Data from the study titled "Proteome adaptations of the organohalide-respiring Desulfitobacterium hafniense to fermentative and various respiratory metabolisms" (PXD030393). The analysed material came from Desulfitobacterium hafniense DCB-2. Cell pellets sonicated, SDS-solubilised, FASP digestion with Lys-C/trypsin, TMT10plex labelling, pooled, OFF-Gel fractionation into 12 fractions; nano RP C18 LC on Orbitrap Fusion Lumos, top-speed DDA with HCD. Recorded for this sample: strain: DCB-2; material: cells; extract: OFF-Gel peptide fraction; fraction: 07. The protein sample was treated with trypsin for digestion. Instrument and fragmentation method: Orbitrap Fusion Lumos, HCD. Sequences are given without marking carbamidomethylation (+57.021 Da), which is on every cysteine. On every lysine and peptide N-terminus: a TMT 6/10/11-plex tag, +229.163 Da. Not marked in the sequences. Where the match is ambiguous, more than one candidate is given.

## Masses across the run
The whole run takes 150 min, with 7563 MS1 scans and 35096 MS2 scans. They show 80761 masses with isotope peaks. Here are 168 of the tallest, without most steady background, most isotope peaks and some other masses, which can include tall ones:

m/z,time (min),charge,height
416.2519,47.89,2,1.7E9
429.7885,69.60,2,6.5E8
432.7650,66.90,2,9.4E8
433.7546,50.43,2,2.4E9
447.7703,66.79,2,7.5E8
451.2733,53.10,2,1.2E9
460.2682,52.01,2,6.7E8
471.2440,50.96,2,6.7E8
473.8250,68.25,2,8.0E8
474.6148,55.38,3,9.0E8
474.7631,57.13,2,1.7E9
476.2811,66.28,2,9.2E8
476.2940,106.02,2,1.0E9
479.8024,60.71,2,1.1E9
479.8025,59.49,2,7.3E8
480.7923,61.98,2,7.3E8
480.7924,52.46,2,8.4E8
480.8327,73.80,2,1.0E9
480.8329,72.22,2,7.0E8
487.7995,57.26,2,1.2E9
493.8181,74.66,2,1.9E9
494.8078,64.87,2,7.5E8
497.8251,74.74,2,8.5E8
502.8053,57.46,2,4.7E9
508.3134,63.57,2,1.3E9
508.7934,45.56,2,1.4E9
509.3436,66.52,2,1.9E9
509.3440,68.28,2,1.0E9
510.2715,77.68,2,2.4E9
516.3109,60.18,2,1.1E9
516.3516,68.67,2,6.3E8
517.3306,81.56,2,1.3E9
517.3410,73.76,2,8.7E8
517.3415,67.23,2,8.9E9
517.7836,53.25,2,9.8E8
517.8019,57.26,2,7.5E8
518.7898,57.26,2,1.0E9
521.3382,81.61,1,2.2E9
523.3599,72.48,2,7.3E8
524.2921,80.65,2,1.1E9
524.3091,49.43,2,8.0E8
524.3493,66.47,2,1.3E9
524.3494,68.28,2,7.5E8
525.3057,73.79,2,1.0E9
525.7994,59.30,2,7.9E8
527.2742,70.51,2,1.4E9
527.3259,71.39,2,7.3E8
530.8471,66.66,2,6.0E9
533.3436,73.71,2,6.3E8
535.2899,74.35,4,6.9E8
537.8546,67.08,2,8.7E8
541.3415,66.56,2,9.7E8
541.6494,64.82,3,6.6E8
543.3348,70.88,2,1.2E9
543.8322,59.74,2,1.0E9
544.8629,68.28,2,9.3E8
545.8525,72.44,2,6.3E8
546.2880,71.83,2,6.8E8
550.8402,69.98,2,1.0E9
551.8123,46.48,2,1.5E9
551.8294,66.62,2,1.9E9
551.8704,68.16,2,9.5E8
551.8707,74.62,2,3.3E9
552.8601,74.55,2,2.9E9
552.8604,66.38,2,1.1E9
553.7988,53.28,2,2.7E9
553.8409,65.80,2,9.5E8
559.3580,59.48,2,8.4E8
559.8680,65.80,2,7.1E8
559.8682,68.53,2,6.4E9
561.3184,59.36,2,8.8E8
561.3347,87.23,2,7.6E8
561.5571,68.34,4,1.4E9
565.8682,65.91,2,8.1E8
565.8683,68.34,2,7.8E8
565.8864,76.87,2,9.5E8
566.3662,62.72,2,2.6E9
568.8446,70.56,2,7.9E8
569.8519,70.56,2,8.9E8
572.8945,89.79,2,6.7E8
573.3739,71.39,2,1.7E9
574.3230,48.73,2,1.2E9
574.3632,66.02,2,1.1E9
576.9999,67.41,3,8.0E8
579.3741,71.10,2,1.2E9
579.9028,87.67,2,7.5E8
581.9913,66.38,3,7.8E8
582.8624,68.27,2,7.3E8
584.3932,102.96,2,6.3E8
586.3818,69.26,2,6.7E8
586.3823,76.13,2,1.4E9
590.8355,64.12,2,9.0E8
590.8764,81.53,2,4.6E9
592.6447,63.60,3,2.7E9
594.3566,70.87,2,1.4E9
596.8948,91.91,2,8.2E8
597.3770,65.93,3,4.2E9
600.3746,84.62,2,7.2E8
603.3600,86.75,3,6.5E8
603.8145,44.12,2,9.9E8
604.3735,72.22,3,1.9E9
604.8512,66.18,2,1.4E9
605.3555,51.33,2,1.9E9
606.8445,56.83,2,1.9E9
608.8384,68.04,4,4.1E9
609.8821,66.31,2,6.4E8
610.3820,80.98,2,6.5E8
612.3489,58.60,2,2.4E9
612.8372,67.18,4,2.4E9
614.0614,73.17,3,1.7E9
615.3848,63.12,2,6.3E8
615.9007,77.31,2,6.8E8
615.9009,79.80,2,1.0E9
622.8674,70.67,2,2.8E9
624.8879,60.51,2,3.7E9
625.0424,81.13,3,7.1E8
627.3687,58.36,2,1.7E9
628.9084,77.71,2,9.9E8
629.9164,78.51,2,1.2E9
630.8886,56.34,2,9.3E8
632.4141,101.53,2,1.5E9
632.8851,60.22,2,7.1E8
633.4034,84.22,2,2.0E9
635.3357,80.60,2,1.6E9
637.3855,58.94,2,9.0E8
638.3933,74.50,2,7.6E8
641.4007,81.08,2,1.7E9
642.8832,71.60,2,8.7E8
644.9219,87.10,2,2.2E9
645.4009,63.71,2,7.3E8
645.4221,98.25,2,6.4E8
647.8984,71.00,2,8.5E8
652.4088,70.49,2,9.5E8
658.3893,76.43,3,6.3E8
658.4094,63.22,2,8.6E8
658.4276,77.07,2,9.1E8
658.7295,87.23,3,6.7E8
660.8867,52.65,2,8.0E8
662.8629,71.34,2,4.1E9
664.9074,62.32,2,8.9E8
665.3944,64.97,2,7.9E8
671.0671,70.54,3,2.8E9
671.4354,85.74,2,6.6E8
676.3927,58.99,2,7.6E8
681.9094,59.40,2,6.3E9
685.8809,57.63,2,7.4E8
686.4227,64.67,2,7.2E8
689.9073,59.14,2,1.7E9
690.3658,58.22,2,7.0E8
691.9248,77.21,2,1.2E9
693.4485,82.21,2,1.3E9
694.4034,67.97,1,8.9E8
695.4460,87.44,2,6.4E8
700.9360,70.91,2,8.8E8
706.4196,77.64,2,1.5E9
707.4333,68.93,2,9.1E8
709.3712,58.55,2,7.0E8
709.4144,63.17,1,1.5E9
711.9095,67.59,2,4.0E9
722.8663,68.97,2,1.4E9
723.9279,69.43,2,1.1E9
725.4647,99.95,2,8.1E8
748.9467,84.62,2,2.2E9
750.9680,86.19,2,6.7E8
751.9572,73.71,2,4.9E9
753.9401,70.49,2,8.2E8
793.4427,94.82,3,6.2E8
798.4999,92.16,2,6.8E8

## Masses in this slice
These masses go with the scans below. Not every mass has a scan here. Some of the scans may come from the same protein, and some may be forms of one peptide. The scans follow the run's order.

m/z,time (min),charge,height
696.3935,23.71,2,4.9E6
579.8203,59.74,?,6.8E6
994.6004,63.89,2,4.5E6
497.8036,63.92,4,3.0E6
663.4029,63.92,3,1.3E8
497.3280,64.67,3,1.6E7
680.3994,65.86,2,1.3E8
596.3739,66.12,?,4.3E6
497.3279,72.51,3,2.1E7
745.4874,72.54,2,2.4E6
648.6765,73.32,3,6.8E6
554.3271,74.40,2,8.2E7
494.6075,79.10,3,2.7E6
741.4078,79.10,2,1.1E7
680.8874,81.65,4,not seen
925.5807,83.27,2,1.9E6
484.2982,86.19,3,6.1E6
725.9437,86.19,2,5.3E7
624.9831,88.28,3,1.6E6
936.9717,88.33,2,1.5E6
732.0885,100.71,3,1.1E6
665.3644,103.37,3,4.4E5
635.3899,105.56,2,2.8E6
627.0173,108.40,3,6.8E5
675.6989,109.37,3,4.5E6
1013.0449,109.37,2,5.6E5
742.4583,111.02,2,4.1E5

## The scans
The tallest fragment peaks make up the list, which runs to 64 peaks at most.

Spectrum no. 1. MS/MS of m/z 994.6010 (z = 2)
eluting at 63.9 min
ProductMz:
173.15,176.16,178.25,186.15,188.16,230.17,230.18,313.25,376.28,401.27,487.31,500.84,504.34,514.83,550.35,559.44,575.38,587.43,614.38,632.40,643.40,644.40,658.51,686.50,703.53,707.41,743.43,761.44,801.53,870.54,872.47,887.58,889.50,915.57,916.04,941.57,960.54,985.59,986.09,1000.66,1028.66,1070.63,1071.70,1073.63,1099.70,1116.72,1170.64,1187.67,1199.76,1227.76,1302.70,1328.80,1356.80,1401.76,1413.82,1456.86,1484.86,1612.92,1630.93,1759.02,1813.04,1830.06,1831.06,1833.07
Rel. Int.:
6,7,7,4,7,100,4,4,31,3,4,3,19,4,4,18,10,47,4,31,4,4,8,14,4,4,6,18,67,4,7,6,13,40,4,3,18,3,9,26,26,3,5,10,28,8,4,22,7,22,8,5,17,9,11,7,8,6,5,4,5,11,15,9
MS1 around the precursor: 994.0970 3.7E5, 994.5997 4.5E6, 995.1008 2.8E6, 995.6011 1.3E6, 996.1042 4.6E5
Candidate: KVDNLAQEGAQK - 99%
Source protein: Methyl-accepting chemotaxis sensory transducer (Dhaf_4393, B8FVJ6)
Marked peaks: 376.28 (y(1)), 504.34 (y(2)), 575.38 (y(3)), 632.40 (y(4)), 761.44 (y(5)), 889.50 (y(6)), 960.54 (y(7)), 1073.63 (y(8)), 1187.67 (y(9)), 1302.70 (y(10)), 1401.76 (y(11)), 587.43 (b(1)), 686.50 (b(2)), 801.53 (b(3)), 915.57 (b(4)), 1028.66 (b(5)), 1099.70 (b(6)), 550.35 (b(6)²⁺), 1227.76 (b(7)), 614.38 (b(7)²⁺), 1356.80 (b(8)), 1413.82 (b(9)), 707.41 (b(9)²⁺), 1484.86 (b(10)), 1612.92 (b(11)), 487.31 (y(2)-NH3), 743.43 (y(5)-H2O), 872.47 (y(6)-NH3), 1170.64 (y(9)-NH3), 559.44 (a(1)), 658.51 (a(2)), 887.58 (a(4)), 1000.66 (a(5)), 1071.70 (a(6)), 1199.76 (a(7)), 1328.80 (a(8)), 1456.86 (a(10)), 985.59 (precursor-H2O²⁺), 986.09 (precursor-NH3²⁺), 230.17 (whole tag)

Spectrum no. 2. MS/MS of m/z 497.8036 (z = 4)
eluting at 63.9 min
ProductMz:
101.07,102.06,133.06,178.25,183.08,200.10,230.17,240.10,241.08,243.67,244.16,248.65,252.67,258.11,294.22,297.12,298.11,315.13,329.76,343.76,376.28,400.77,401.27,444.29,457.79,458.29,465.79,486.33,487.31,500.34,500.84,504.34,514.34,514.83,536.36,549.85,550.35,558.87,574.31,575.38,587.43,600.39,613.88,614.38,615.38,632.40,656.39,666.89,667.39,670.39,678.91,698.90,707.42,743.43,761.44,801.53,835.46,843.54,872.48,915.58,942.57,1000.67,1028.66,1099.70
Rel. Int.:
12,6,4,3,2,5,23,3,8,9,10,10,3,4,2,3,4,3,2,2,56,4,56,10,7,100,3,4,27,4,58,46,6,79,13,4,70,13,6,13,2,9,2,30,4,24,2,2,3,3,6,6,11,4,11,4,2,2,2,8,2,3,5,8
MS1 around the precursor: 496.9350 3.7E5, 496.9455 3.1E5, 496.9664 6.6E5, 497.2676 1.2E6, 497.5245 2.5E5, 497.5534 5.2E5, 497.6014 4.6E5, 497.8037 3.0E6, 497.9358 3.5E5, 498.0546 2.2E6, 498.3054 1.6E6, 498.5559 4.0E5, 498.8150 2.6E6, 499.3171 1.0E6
Same neutral mass as scan 1, in a different charge state and at about the same time. Shared peaks include that scan's b(6)²⁺, b(7)²⁺, b(9)²⁺, y(1), y(2), y(3), y(4) and y(5).
Candidate: KVDNLAQEGAQK - 99%
Source protein: Methyl-accepting chemotaxis sensory transducer (Dhaf_4393, B8FVJ6)
Marked peaks: 376.28 (y(1)), 504.34 (y(2)), 252.67 (y(2)²⁺), 575.38 (y(3)), 632.40 (y(4)), 761.44 (y(5)), 587.43 (b(1)), 294.22 (b(1)²⁺), 343.76 (b(2)²⁺), 801.53 (b(3)), 401.27 (b(3)²⁺), 915.58 (b(4)), 458.29 (b(4)²⁺), 1028.66 (b(5)), 514.83 (b(5)²⁺), 1099.70 (b(6)), 550.35 (b(6)²⁺), 614.38 (b(7)²⁺), 678.91 (b(8)²⁺), 707.42 (b(9)²⁺), 486.33 (y(2)-H2O), 487.31 (y(2)-NH3), 244.16 (y(2)-NH3²⁺), 615.38 (y(4)-NH3), 743.43 (y(5)-H2O), 872.48 (y(6)-NH3), 670.39 (b(8)-NH3²⁺), 698.90 (b(9)-NH3²⁺), 1000.67 (a(5)), 200.10 (internal AQ), 240.10 (internal QE-H2O), 258.11 (internal QE), 297.12 (internal QEG-H2O), 315.13 (internal QEG), 101.07 (imm. Q), 102.06 (imm. E), 230.17 (whole tag)

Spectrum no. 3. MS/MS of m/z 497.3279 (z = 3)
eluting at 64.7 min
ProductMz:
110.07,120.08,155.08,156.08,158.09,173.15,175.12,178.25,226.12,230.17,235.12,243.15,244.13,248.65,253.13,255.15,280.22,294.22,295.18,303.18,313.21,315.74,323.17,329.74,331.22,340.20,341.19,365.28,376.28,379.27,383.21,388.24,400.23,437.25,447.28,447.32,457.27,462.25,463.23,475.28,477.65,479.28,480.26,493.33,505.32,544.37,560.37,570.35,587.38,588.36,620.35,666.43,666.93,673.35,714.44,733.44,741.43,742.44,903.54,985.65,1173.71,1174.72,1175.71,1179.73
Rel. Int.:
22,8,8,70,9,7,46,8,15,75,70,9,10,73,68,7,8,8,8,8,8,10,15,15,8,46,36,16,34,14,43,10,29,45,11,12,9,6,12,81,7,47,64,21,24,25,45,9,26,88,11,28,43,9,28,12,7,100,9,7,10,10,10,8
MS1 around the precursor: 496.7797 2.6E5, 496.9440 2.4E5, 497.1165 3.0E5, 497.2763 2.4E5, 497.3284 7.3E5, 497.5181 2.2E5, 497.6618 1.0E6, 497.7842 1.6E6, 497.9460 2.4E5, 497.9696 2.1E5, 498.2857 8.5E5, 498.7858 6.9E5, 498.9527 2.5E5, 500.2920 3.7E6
Candidate: KAVLDEK - 65% or KLGIDEK - 25%
Source protein: Transposase (Dhaf_1931, B8FR56), if the peptide is right
Marked peaks (best match): 376.28 (y(1)), 505.32 (y(2)), 620.35 (y(3)), 733.44 (y(4)), 903.54 (y(6)), 294.22 (b(1)²⁺), 329.74 (b(2)²⁺), 379.27 (b(3)²⁺), 985.65 (b(5)), 493.33 (b(5)²⁺), 230.17 (whole tag)

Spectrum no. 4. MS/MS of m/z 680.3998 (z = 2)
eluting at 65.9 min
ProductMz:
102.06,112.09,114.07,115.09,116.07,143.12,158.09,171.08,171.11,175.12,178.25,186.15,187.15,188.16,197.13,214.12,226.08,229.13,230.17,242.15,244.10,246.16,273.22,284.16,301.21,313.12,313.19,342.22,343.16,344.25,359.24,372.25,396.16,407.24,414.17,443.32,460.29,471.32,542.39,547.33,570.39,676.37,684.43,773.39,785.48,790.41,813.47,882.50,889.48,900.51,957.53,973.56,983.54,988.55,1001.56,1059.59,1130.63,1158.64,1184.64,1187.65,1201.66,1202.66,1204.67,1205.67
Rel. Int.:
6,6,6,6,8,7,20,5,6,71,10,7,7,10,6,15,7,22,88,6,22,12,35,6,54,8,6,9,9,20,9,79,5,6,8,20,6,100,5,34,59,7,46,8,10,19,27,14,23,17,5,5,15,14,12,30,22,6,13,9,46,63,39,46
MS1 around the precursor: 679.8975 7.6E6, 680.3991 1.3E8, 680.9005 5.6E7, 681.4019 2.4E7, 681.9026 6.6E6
Candidate: AAVVNESTLAR - 99%
Source protein: Ribonuclease 3 (rnc, B8FRR9)
Marked peaks: 175.12 (y(1)), 246.16 (y(2)), 359.24 (y(3)), 460.29 (y(4)), 547.33 (y(5)), 676.37 (y(6)), 790.41 (y(7)), 889.48 (y(8)), 988.55 (y(9)), 1059.59 (y(10)), 301.21 (b(1)), 372.25 (b(2)), 471.32 (b(3)), 570.39 (b(4)), 684.43 (b(5)), 813.47 (b(6)), 900.51 (b(7)), 1001.56 (b(8)), 158.09 (y(1)-NH3), 229.13 (y(2)-NH3), 342.22 (y(3)-NH3), 773.39 (y(7)-NH3), 882.50 (b(7)-H2O), 983.54 (b(8)-H2O), 273.22 (a(1)), 344.25 (a(2)), 443.32 (a(3)), 542.39 (a(4)), 785.48 (a(6)), 973.56 (a(8)), 143.12 (internal AV-CO), 171.11 (internal AV), 214.12 (internal VN), 226.08 (internal NE-H2O), 244.10 (internal NE), 313.19 (internal VVN), 343.16 (internal VNE), 102.06 (imm. E), 112.09 (imm. R-NH3), 230.17 (whole tag)

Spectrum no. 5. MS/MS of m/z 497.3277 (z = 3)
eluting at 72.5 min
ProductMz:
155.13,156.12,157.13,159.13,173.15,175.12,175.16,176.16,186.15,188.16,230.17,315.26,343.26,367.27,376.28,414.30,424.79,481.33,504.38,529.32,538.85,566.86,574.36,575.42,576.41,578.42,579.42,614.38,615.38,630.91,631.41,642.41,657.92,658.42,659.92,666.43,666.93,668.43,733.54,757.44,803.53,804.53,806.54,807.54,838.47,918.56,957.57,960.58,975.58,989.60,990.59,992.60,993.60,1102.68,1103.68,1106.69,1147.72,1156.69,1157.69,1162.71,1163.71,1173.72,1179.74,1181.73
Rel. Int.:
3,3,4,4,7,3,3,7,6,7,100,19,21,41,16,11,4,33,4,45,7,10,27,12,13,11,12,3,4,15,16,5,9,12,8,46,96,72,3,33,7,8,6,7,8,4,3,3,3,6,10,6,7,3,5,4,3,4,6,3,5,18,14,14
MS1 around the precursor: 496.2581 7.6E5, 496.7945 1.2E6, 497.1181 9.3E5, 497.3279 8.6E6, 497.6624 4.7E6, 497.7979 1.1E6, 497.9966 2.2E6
Candidate: IADLDKK - 99%
Source protein: Methyl-accepting chemotaxis sensory transducer (Dhaf_4393, B8FVJ6)
Marked peaks: 376.28 (y(1)), 733.54 (y(2)), 367.27 (y(2)²⁺), 424.79 (y(3)²⁺), 481.33 (y(4)²⁺), 538.85 (y(5)²⁺), 1147.72 (y(6)), 574.36 (y(6)²⁺), 343.26 (b(1)), 414.30 (b(2)), 529.32 (b(3)), 642.41 (b(4)), 757.44 (b(5)), 315.26 (a(1)), 230.17 (whole tag)

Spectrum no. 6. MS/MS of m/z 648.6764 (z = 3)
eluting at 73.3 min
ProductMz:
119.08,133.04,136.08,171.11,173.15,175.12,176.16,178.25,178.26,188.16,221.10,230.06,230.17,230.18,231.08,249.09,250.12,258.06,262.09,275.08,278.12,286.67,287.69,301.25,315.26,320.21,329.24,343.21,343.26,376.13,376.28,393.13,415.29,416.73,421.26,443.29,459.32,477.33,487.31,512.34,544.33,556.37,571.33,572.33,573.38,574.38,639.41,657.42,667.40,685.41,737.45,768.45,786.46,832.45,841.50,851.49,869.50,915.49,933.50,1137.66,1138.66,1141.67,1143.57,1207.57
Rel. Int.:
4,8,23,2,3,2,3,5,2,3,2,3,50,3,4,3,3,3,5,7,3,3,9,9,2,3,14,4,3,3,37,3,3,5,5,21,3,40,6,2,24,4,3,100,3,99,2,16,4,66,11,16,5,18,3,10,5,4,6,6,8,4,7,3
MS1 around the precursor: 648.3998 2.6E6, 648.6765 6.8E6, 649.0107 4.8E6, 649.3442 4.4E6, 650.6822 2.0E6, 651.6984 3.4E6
Candidate: VNEIM(+15.99)TCNYPTK - 99%
Source protein: dTDP-4-dehydrorhamnose reductase (Dhaf_4467, B8FVR8)
Marked peaks: 376.28 (y(1)), 477.33 (y(2)), 574.38 (y(3)), 287.69 (y(3)²⁺), 737.45 (y(4)), 851.49 (y(5)), 329.24 (b(1)), 443.29 (b(2)), 572.33 (b(3)), 685.41 (b(4)), 832.45 (b(5)), 933.50 (b(6)), 1207.57 (b(8)), 459.32 (y(2)-H2O), 556.37 (y(3)-H2O), 667.40 (b(4)-H2O), 768.45 (b(5)-CH4SO), 869.50 (b(6)-CH4SO), 915.49 (b(6)-H2O), 1143.57 (b(8)-CH4SO), 301.25 (a(1)), 415.29 (a(2)), 544.33 (a(3)), 657.42 (a(4)), 221.10 (internal M(+15.99)T-CO), 231.08 (internal M(+15.99)T-H2O), 249.09 (internal M(+15.99)T), 250.12 (internal NY-CO), 262.09 (internal TC), 275.08 (internal CN), 278.12 (internal NY), 376.13 (internal TCN), 133.04 (imm. C(cam)), 136.08 (imm. Y), 230.17 (whole tag)

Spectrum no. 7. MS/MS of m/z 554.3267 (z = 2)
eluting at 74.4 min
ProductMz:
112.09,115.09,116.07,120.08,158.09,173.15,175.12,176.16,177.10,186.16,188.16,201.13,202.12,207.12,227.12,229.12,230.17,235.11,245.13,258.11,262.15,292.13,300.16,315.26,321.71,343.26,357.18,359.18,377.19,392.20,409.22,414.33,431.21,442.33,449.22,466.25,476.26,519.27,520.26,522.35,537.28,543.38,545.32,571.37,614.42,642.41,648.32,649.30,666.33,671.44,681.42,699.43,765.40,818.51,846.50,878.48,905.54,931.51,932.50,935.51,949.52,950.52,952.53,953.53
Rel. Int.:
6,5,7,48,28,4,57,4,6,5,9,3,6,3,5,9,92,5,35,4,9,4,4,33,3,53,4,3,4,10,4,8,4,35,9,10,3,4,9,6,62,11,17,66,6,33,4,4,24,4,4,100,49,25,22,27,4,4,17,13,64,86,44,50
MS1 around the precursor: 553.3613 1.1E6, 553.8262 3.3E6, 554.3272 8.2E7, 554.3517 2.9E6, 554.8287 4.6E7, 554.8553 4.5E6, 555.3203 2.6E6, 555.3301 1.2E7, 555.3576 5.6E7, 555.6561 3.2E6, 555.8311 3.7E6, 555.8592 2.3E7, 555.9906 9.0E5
Candidate: LVEAGFSR - 99%
Source protein: dTDP-4-dehydrorhamnose reductase (Dhaf_4467, B8FVR8)
Marked peaks: 175.12 (y(1)), 262.15 (y(2)), 409.22 (y(3)), 466.25 (y(4)), 537.28 (y(5)), 666.33 (y(6)), 765.40 (y(7)), 343.26 (b(1)), 442.33 (b(2)), 571.37 (b(3)), 642.41 (b(4)), 699.43 (b(5)), 846.50 (b(6)), 158.09 (y(1)-NH3), 245.13 (y(2)-NH3), 392.20 (y(3)-NH3), 449.22 (y(4)-NH3), 519.27 (y(5)-H2O), 520.26 (y(5)-NH3), 648.32 (y(6)-H2O), 649.30 (y(6)-NH3), 681.42 (b(5)-H2O), 315.26 (a(1)), 414.33 (a(2)), 543.38 (a(3)), 614.42 (a(4)), 671.44 (a(5)), 818.51 (a(6)), 545.32 (precursor-H2O²⁺), 201.13 (internal VE-CO), 207.12 (internal FS-CO), 229.12 (internal VE), 235.11 (internal FS), 258.11 (internal EAG), 292.13 (internal GFS), 300.16 (internal VEA), 357.18 (internal VEAG), 112.09 (imm. R-NH3), 120.08 (imm. F), 230.17 (whole tag)

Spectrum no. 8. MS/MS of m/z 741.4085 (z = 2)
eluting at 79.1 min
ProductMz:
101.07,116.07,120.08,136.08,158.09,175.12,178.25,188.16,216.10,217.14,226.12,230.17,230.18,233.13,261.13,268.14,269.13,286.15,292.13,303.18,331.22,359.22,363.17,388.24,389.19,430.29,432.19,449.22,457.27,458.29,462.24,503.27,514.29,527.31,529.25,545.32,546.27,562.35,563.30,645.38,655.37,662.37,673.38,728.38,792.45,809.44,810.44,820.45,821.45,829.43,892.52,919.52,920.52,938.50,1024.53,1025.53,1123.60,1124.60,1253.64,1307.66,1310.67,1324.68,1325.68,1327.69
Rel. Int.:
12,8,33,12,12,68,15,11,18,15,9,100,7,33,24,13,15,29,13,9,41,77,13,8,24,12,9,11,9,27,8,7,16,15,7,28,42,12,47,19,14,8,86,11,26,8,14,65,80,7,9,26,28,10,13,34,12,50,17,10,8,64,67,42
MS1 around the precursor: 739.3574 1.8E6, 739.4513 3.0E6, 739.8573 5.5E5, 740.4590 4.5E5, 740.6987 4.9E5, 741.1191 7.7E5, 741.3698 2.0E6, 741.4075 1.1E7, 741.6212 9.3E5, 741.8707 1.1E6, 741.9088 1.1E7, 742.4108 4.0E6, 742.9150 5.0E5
Candidate: EVSQFVPYQR - 99%
Source protein: D-lactate dehydrogenase (cytochrome) (Dhaf_3228, B8G1J4)
Marked peaks: 175.12 (y(1)), 303.18 (y(2)), 563.30 (y(4)), 662.37 (y(5)), 809.44 (y(6)), 1024.53 (y(8)), 1123.60 (y(9)), 359.22 (b(1)), 458.29 (b(2)), 545.32 (b(3)), 673.38 (b(4)), 820.45 (b(5)), 919.52 (b(6)), 158.09 (y(1)-NH3), 286.15 (y(2)-NH3), 449.22 (y(3)-NH3), 546.27 (y(4)-NH3), 527.31 (b(3)-H2O), 655.37 (b(4)-H2O), 331.22 (a(1)), 430.29 (a(2)), 645.38 (a(4)), 792.45 (a(5)), 216.10 (internal SQ), 233.13 (internal PY-CO), 261.13 (internal PY), 292.13 (internal YQ), 363.17 (internal SQF), 389.19 (internal PYQ), 462.24 (internal VSQF), 101.07 (imm. Q), 120.08 (imm. F), 136.08 (imm. Y), 230.17 (whole tag), 920.52 (b(6) isotope)

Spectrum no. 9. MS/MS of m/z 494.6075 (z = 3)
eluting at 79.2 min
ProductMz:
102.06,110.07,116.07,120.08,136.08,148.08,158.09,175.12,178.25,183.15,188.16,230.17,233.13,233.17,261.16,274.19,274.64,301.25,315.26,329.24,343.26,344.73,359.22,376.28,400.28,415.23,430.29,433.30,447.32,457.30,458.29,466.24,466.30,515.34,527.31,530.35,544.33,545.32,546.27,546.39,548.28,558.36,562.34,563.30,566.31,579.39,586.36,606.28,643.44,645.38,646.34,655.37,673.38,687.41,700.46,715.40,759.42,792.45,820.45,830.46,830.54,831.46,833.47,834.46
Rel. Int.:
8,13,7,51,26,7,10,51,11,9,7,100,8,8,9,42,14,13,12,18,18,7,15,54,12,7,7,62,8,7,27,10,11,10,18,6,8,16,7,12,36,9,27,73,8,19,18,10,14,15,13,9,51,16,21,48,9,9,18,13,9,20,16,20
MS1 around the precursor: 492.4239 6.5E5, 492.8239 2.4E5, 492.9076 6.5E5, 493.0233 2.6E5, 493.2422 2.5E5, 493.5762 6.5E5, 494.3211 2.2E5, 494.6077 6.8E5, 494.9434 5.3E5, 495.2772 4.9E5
Same neutral mass as scan 8, at another charge and at about the same time. Shared peaks include that scan's b(1), b(2), b(3), b(4), b(5), y(1) and y(4).
Candidate: EVSQFVPYQR - 99%
Source protein: D-lactate dehydrogenase (cytochrome) (Dhaf_3228, B8G1J4)
Marked peaks: 175.12 (y(1)), 466.24 (y(3)), 563.30 (y(4)), 359.22 (b(1)), 458.29 (b(2)), 545.32 (b(3)), 673.38 (b(4)), 820.45 (b(5)), 158.09 (y(1)-NH3), 546.27 (y(4)-NH3), 527.31 (b(3)-H2O), 655.37 (b(4)-H2O), 430.29 (a(2)), 645.38 (a(4)), 792.45 (a(5)), 102.06 (imm. E), 120.08 (imm. F), 136.08 (imm. Y), 230.17 (whole tag)

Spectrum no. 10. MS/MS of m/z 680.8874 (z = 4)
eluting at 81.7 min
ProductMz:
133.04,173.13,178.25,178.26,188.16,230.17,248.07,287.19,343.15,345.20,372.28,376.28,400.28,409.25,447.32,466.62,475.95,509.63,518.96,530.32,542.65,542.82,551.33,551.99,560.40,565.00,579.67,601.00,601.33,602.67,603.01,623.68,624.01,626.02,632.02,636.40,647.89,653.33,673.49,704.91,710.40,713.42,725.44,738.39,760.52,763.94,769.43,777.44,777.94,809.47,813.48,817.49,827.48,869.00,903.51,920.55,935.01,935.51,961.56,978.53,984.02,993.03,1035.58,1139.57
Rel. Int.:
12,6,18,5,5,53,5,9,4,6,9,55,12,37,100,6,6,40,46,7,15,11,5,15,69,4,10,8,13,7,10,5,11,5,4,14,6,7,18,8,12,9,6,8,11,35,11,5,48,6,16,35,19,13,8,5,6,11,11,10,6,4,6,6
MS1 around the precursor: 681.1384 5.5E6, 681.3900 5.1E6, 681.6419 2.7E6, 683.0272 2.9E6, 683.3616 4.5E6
Candidate: DKDQRPLNEVM(+15.99)CSLLAK - 99%
Source protein: D-lactate dehydrogenase (cytochrome) (Dhaf_3228, B8G1J4)
Marked peaks: 376.28 (y(1)), 447.32 (y(2)), 560.40 (y(3)), 673.49 (y(4)), 760.52 (y(5)), 920.55 (y(6)), 345.20 (b(1)), 817.49 (b(3)), 409.25 (b(3)²⁺), 551.33 (b(5)²⁺), 713.42 (b(8)²⁺), 475.95 (b(8)³⁺), 777.94 (b(9)²⁺), 518.96 (b(9)³⁺), 827.48 (b(10)²⁺), 551.99 (b(10)³⁺), 601.00 (b(11)³⁺), 542.82 (b(5)-NH3²⁺), 647.89 (b(7)-NH3²⁺), 704.91 (b(8)-NH3²⁺), 769.43 (b(9)-NH3²⁺), 248.07 (internal CS), 133.04 (imm. C(cam)), 230.17 (whole tag), 601.33 (b(11)³⁺ isotope)

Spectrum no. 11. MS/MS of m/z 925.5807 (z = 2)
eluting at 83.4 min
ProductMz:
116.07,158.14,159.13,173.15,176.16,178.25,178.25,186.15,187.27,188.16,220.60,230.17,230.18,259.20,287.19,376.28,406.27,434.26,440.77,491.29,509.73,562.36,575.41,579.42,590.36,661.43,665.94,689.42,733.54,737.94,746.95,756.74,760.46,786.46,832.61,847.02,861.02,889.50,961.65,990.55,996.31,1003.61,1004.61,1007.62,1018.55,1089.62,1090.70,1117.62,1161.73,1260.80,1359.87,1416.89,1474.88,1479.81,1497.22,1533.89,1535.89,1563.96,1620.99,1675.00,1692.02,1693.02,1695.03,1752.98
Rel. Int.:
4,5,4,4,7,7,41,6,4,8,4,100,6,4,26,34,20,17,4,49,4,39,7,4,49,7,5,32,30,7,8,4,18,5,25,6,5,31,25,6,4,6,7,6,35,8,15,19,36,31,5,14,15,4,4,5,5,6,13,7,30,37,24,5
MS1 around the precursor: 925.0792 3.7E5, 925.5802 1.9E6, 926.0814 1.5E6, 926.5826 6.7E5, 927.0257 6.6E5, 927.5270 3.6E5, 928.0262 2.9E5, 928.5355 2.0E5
Candidate: GFGVVAEEVKK - 99%
Source protein: Methyl-accepting chemotaxis sensory transducer (Dhaf_4393, B8FVJ6)
Marked peaks: 376.28 (y(1)), 733.54 (y(2)), 832.61 (y(3)), 961.65 (y(4)), 1090.70 (y(5)), 1161.73 (y(6)), 1260.80 (y(7)), 1359.87 (y(8)), 1416.89 (y(9)), 1563.96 (y(10)), 287.19 (b(1)), 434.26 (b(2)), 491.29 (b(3)), 590.36 (b(4)), 689.42 (b(5)), 760.46 (b(6)), 889.50 (b(7)), 1018.55 (b(8)), 1117.62 (b(9)), 1474.88 (b(10)), 737.94 (b(10)²⁺), 259.20 (a(1)), 406.27 (a(2)), 562.36 (a(4)), 661.43 (a(5)), 990.55 (a(8)), 1089.62 (a(9)), 230.17 (whole tag)

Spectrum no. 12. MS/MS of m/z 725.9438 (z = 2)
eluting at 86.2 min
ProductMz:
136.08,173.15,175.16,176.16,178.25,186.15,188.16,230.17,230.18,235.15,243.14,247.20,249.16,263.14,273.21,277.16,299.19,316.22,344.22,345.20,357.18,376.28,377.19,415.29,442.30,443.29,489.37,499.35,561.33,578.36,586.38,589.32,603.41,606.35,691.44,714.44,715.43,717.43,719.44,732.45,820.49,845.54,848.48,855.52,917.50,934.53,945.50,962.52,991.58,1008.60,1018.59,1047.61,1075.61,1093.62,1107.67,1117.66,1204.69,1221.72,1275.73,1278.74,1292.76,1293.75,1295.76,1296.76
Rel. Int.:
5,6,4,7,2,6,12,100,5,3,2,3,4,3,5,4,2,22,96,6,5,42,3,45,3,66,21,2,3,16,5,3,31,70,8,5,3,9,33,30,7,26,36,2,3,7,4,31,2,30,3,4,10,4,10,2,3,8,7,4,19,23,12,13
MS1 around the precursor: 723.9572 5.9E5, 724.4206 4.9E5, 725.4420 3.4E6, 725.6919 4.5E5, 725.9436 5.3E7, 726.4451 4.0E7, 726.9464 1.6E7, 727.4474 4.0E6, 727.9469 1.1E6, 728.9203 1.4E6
Candidate: NVYLENLK - 99%
Source protein: D-lactate dehydrogenase (cytochrome) (Dhaf_3228, B8G1J4)
Marked peaks: 376.28 (y(1)), 489.37 (y(2)), 603.41 (y(3)), 732.45 (y(4)), 845.54 (y(5)), 1008.60 (y(6)), 1107.67 (y(7)), 344.22 (b(1)), 443.29 (b(2)), 606.35 (b(3)), 719.44 (b(4)), 848.48 (b(5)), 962.52 (b(6)), 1075.61 (b(7)), 586.38 (y(3)-NH3), 714.44 (y(4)-H2O), 715.43 (y(4)-NH3), 991.58 (y(6)-NH3), 589.32 (b(3)-NH3), 945.50 (b(6)-NH3), 316.22 (a(1)), 415.29 (a(2)), 578.36 (a(3)), 691.44 (a(4)), 820.49 (a(5)), 934.53 (a(6)), 1047.61 (a(7)), 717.43 (precursor-NH3²⁺), 235.15 (internal VY-CO), 243.14 (internal LE), 249.16 (internal YL-CO), 263.14 (internal VY), 277.16 (internal YL), 357.18 (internal LEN), 136.08 (imm. Y), 230.17 (whole tag)

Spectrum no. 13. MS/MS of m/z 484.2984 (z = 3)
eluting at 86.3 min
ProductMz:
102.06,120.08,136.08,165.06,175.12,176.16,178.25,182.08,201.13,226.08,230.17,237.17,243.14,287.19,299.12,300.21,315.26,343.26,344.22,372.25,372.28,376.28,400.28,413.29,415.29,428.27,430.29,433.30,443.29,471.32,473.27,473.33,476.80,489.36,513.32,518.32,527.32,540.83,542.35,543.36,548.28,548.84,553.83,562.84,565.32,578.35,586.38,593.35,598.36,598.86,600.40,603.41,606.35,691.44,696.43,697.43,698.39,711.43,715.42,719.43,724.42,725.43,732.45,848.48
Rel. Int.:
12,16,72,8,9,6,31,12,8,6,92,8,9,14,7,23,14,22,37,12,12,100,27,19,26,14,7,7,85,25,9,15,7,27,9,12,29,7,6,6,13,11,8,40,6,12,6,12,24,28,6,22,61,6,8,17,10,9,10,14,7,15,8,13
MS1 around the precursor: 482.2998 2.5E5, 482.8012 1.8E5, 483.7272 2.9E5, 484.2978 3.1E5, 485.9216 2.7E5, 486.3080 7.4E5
Same neutral mass as scan 12, in a different charge state and at about the same time. Recurring here: that scan's b(2), b(3), b(4), b(5), y(1), y(2), y(3) and y(4).
Candidate: NVYLENLK - 99%
Source protein: D-lactate dehydrogenase (cytochrome) (Dhaf_3228, B8G1J4)
Marked peaks: 376.28 (y(1)), 489.36 (y(2)), 603.41 (y(3)), 732.45 (y(4)), 344.22 (b(1)), 443.29 (b(2)), 606.35 (b(3)), 719.43 (b(4)), 848.48 (b(5)), 586.38 (y(3)-NH3), 715.42 (y(4)-NH3), 415.29 (a(2)), 578.35 (a(3)), 691.44 (a(4)), 102.06 (imm. E), 136.08 (imm. Y), 230.17 (whole tag)

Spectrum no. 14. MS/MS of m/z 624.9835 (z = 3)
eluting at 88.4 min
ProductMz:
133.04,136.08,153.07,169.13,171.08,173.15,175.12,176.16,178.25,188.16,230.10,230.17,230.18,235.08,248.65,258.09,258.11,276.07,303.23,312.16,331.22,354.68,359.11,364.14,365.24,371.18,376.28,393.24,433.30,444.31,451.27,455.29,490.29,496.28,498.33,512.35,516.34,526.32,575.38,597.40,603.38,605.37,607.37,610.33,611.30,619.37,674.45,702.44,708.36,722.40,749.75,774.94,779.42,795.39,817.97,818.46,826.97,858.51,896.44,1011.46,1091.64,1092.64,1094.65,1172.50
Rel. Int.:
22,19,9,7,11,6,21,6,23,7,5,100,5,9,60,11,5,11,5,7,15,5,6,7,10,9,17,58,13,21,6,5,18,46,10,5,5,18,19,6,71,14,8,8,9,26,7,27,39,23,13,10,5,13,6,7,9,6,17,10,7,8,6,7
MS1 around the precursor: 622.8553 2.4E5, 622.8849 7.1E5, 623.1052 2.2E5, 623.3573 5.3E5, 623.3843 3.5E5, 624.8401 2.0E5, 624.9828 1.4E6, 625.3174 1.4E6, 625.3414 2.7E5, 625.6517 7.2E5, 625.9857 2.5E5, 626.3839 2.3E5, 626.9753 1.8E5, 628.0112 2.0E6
Candidate: YPIVCDTSPCLYR - 99%
Source protein: D-lactate dehydrogenase (cytochrome) (Dhaf_3228, B8G1J4)
Marked peaks: 175.12 (y(1)), 451.27 (y(3)), 611.30 (y(4)), 708.36 (y(5)), 354.68 (y(5)²⁺), 795.39 (y(6)), 896.44 (y(7)), 1011.46 (y(8)), 393.24 (b(1)), 490.29 (b(2)), 603.38 (b(3)), 702.44 (b(4)), 365.24 (a(1)), 575.38 (a(3)), 674.45 (a(4)), 371.18 (internal PCL), 133.04 (imm. C(cam)), 136.08 (imm. Y), 230.17 (whole tag)

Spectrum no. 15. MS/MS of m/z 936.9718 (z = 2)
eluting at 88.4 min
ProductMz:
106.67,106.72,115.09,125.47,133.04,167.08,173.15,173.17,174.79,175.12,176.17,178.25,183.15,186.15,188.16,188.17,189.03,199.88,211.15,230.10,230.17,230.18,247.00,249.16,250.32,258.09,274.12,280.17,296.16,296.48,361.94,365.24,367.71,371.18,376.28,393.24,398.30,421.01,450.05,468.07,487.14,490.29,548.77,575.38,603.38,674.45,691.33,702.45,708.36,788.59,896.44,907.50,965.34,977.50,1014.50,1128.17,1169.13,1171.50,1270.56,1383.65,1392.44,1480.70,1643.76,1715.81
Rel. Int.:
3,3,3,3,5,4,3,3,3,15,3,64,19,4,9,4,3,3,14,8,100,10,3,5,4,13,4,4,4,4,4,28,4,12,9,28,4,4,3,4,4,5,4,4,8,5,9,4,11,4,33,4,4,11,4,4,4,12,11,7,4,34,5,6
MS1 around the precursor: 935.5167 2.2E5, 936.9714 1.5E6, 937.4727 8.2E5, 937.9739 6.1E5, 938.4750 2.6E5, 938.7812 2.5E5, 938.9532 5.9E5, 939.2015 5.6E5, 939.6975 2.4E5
The same neutral mass as scan 14, at another charge and at about the same time. The peaks in common include scan 14's b(1), b(2), b(3), b(4), y(1), y(5) and y(7).
Candidate: YPIVCDTSPCLYR - 99%
Source protein: D-lactate dehydrogenase (cytochrome) (Dhaf_3228, B8G1J4)
Marked peaks: 175.12 (y(1)), 708.36 (y(5)), 896.44 (y(7)), 1171.50 (y(9)), 1270.56 (y(10)), 1383.65 (y(11)), 1480.70 (y(12)), 393.24 (b(1)), 490.29 (b(2)), 603.38 (b(3)), 702.45 (b(4)), 977.50 (b(6)), 691.33 (y(5)-NH3), 365.24 (a(1)), 575.38 (a(3)), 674.45 (a(4)), 371.18 (internal PCL), 133.04 (imm. C(cam)), 230.17 (whole tag)

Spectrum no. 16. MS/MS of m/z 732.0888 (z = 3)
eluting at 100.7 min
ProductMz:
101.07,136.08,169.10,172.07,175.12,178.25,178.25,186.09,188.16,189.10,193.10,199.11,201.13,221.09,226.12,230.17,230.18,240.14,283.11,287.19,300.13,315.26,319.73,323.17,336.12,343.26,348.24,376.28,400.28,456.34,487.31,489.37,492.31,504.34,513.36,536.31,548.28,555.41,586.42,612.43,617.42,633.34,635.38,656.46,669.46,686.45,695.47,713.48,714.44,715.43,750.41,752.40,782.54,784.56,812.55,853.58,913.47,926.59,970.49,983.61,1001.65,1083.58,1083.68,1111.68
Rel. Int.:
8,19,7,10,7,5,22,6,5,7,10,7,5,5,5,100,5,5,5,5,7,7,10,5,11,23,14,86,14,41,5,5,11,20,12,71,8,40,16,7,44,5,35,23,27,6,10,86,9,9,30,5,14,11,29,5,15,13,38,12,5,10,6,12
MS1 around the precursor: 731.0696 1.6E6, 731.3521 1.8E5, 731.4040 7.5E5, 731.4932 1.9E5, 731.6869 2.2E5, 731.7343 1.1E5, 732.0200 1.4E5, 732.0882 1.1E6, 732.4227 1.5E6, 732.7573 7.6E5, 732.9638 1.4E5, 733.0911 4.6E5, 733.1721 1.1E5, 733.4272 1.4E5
Candidate: ILVTGVNGQLGYDVCK - 99%
Source protein: dTDP-4-dehydrorhamnose reductase (Dhaf_4467, B8FVR8)
Marked peaks: 376.28 (y(1)), 536.31 (y(2)), 635.38 (y(3)), 750.41 (y(4)), 913.47 (y(5)), 970.49 (y(6)), 1083.58 (y(7)), 343.26 (b(1)), 456.34 (b(2)), 555.41 (b(3)), 656.46 (b(4)), 713.48 (b(5)), 812.55 (b(6)), 926.59 (b(7)), 983.61 (b(8)), 1111.68 (b(9)), 695.47 (b(5)-H2O), 315.26 (a(1)), 784.56 (a(6)), 1083.68 (a(9)), 172.07 (internal NG), 186.09 (internal GQ), 193.10 (internal GY-CO), 201.13 (internal VT), 221.09 (internal GY), 300.13 (internal NGQ), 336.12 (internal GYD), 101.07 (imm. Q), 136.08 (imm. Y), 230.17 (whole tag)

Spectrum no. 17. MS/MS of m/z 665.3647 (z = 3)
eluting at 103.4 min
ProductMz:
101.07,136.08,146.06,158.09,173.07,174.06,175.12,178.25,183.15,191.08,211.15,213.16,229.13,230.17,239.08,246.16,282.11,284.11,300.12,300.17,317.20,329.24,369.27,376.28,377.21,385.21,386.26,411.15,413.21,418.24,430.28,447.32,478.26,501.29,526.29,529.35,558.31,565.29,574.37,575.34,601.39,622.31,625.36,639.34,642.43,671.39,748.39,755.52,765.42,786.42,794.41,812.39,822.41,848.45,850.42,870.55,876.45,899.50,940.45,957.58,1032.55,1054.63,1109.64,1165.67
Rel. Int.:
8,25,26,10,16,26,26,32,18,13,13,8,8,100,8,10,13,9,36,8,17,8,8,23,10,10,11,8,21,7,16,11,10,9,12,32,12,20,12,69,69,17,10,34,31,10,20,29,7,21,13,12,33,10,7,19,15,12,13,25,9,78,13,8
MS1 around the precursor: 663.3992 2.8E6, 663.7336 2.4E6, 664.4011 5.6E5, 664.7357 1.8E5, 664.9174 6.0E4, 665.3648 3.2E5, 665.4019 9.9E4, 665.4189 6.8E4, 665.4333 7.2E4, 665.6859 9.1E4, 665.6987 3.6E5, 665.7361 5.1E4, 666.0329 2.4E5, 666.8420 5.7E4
Candidate: unassigned

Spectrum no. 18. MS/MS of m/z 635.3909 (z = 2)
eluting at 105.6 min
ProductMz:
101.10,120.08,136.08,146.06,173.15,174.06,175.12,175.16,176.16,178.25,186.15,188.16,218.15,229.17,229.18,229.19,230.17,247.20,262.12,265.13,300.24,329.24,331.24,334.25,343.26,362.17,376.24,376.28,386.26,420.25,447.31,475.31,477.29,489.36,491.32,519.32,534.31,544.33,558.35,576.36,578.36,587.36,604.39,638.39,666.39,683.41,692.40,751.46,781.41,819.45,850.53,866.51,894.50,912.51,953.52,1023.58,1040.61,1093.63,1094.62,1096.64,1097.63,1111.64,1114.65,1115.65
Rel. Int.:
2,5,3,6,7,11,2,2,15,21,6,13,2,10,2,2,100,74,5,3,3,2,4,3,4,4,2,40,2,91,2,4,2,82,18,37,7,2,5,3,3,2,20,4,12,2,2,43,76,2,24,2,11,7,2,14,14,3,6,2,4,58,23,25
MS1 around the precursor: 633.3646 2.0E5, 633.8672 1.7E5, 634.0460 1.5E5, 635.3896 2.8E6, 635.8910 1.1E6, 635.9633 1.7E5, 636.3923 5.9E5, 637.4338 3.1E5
Candidate: none found

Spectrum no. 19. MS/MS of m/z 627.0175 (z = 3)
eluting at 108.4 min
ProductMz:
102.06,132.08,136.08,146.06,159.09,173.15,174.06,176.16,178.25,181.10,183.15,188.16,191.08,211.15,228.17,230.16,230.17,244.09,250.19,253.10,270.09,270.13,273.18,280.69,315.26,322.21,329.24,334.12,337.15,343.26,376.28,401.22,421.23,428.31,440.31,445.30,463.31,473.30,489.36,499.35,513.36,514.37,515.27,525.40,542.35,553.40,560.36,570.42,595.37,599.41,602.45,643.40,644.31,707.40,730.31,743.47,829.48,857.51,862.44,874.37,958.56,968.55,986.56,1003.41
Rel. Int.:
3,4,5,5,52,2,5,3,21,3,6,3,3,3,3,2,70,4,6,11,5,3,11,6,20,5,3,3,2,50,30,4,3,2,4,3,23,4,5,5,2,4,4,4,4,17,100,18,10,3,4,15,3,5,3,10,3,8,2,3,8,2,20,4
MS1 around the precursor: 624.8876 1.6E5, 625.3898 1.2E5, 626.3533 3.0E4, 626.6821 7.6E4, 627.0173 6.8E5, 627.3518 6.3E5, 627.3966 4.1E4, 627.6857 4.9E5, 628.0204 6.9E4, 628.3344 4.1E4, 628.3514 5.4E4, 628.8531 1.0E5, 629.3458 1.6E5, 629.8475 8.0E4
Candidate: IPLW(+3.99)NEWM(+15.99)PSK - 90%
Source protein: D-lactate dehydrogenase (cytochrome) (Dhaf_3228, B8G1J4)
Marked peaks: 376.28 (y(1)), 463.31 (y(2)), 560.36 (y(3)), 280.69 (y(3)²⁺), 707.40 (y(4)), 343.26 (b(1)), 440.31 (b(2)), 553.40 (b(3)), 743.47 (b(4)), 857.51 (b(5)), 986.56 (b(6)), 445.30 (y(2)-H2O), 542.35 (y(3)-H2O), 643.40 (y(4)-CH4SO), 829.48 (y(5)-CH4SO), 968.55 (b(6)-H2O), 315.26 (a(1)), 525.40 (a(3)), 958.56 (a(6)), 183.15 (internal PL-CO), 211.15 (internal PL), 244.09 (internal NE), 334.12 (internal WM(+15.99)), 401.22 (internal PLW(+3.99)), 515.27 (internal PLW(+3.99)N), 644.31 (internal PLW(+3.99)NE), 102.06 (imm. E), 159.09 (imm. W), 230.17 (whole tag)

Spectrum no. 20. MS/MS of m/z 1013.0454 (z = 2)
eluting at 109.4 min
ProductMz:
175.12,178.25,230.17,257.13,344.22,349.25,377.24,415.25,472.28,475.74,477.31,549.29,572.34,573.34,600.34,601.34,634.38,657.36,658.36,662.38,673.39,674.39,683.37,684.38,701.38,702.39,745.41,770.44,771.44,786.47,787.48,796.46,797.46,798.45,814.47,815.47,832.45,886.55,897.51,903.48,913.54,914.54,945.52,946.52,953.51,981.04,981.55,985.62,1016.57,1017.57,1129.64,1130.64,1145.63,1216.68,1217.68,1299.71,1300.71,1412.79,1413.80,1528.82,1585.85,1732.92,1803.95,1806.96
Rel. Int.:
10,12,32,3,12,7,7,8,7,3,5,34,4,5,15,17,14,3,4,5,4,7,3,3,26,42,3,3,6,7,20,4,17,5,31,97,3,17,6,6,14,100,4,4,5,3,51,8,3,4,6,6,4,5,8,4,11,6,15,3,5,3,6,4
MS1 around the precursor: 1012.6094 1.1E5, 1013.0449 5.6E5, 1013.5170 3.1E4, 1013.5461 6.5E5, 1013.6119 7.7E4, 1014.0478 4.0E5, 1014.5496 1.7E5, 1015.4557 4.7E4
Candidate: FGDIM(+15.99)SAIQSSIQQVR - 90%
Source protein: Methyl-accepting chemotaxis sensory transducer (Dhaf_4393, B8FVJ6)
Marked peaks: 175.12 (y(1)), 945.52 (y(8)), 1129.64 (y(10)), 1216.68 (y(11)), 377.24 (b(1)), 549.29 (b(3)), 662.38 (b(4)), 1299.71 (y(12)-CH4SO), 1412.79 (y(13)-CH4SO), 745.41 (b(5)-CH4SO), 832.45 (b(6)-CH4SO), 903.48 (b(7)-CH4SO), 1016.57 (b(8)-CH4SO), 349.25 (a(1)), 634.38 (a(4)), 981.04 (precursor-CH4SO²⁺), 230.17 (whole tag), 946.52 (y(8) isotope), 1017.57 (b(8)-CH4SO isotope), 1130.64 (y(10) isotope)

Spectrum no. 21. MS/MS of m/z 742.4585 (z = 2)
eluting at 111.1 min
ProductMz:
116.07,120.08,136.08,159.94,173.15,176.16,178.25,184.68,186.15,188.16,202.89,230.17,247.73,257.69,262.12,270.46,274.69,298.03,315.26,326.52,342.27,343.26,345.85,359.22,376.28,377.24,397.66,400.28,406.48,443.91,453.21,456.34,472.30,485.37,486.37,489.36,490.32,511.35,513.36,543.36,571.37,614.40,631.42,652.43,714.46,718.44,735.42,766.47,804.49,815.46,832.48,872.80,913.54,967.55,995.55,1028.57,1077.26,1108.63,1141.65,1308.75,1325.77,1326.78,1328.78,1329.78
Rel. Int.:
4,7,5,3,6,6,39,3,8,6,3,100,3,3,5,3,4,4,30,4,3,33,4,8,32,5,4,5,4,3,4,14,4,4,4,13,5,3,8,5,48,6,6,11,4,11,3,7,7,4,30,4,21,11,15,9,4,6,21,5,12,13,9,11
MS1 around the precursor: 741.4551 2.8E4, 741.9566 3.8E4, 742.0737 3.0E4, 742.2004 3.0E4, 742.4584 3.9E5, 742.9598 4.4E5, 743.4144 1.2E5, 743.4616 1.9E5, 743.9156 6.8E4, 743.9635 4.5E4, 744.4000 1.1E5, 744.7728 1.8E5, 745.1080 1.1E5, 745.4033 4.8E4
Candidate: ILDFNYLK - 99%
Source protein: Transposase (Dhaf_1931, B8FR56)
Marked peaks: 376.28 (y(1)), 489.36 (y(2)), 652.43 (y(3)), 766.47 (y(4)), 913.54 (y(5)), 1028.57 (y(6)), 1141.65 (y(7)), 343.26 (b(1)), 456.34 (b(2)), 571.37 (b(3)), 718.44 (b(4)), 832.48 (b(5)), 995.55 (b(6)), 1108.63 (b(7)), 815.46 (b(5)-NH3), 315.26 (a(1)), 804.49 (a(5)), 967.55 (a(6)), 262.12 (internal FN), 120.08 (imm. F), 136.08 (imm. Y), 230.17 (whole tag)

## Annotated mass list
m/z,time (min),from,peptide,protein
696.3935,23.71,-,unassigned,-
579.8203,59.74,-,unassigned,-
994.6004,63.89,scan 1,KVDNLAQEGAQK,Methyl-accepting chemotaxis sensory transducer (B8FVJ6)
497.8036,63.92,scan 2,KVDNLAQEGAQK,Methyl-accepting chemotaxis sensory transducer (B8FVJ6)
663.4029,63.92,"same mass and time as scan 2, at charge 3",KVDNLAQEGAQK,Methyl-accepting chemotaxis sensory transducer (B8FVJ6)
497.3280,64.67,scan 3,KAVLDEK (uncertain),"Transposase (B8FR56), if the peptide is right"
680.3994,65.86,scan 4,AAVVNESTLAR,rnc
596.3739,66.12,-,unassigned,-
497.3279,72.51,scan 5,IADLDKK,Methyl-accepting chemotaxis sensory transducer (B8FVJ6)
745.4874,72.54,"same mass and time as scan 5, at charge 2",IADLDKK,Methyl-accepting chemotaxis sensory transducer (B8FVJ6)
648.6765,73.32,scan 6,VNEIM(+15.99)TCNYPTK,dTDP-4-dehydrorhamnose reductase (B8FVR8)
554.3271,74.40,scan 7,LVEAGFSR,dTDP-4-dehydrorhamnose reductase (B8FVR8)
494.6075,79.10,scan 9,EVSQFVPYQR,D-lactate dehydrogenase (cytochrome) (B8G1J4)
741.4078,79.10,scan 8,EVSQFVPYQR,D-lactate dehydrogenase (cytochrome) (B8G1J4)
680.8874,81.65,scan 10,DKDQRPLNEVM(+15.99)CSLLAK,D-lactate dehydrogenase (cytochrome) (B8G1J4)
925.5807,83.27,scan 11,GFGVVAEEVKK,Methyl-accepting chemotaxis sensory transducer (B8FVJ6)
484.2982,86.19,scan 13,NVYLENLK,D-lactate dehydrogenase (cytochrome) (B8G1J4)
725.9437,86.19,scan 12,NVYLENLK,D-lactate dehydrogenase (cytochrome) (B8G1J4)
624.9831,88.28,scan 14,YPIVCDTSPCLYR,D-lactate dehydrogenase (cytochrome) (B8G1J4)
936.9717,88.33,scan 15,YPIVCDTSPCLYR,D-lactate dehydrogenase (cytochrome) (B8G1J4)
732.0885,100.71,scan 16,ILVTGVNGQLGYDVCK,dTDP-4-dehydrorhamnose reductase (B8FVR8)
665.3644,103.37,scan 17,unassigned,-
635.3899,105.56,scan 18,unassigned,-
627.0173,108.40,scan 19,IPLW(+3.99)NEWM(+15.99)PSK,D-lactate dehydrogenase (cytochrome) (B8G1J4)
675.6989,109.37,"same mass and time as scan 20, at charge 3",FGDIM(+15.99)SAIQSSIQQVR,Methyl-accepting chemotaxis sensory transducer (B8FVJ6)
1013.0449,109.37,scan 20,FGDIM(+15.99)SAIQSSIQQVR,Methyl-accepting chemotaxis sensory transducer (B8FVJ6)
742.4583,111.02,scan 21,ILDFNYLK,Transposase (B8FR56)

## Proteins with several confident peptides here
- Scans 1, 2, 5, 11 and 20: 4 peptides of Methyl-accepting chemotaxis sensory transducer (Dhaf_4393, B8FVJ6). These scans cover residues 161-167, 225-236, 302-312 and 363-378 of its 415 residues.
- Scans 6, 7 and 16: 3 peptides of dTDP-4-dehydrorhamnose reductase (Dhaf_4467, B8FVR8). These scans cover residues 3-18, 232-243 and 257-264 of its 287 residues.
- Scans 8, 9, 10, 12, 13, 14, 15 and 19: 5 peptides of D-lactate dehydrogenase (cytochrome) (Dhaf_3228, B8G1J4). These scans cover residues 43-52, 554-561, 714-724, 763-779 and 828-840 of its 978 residues.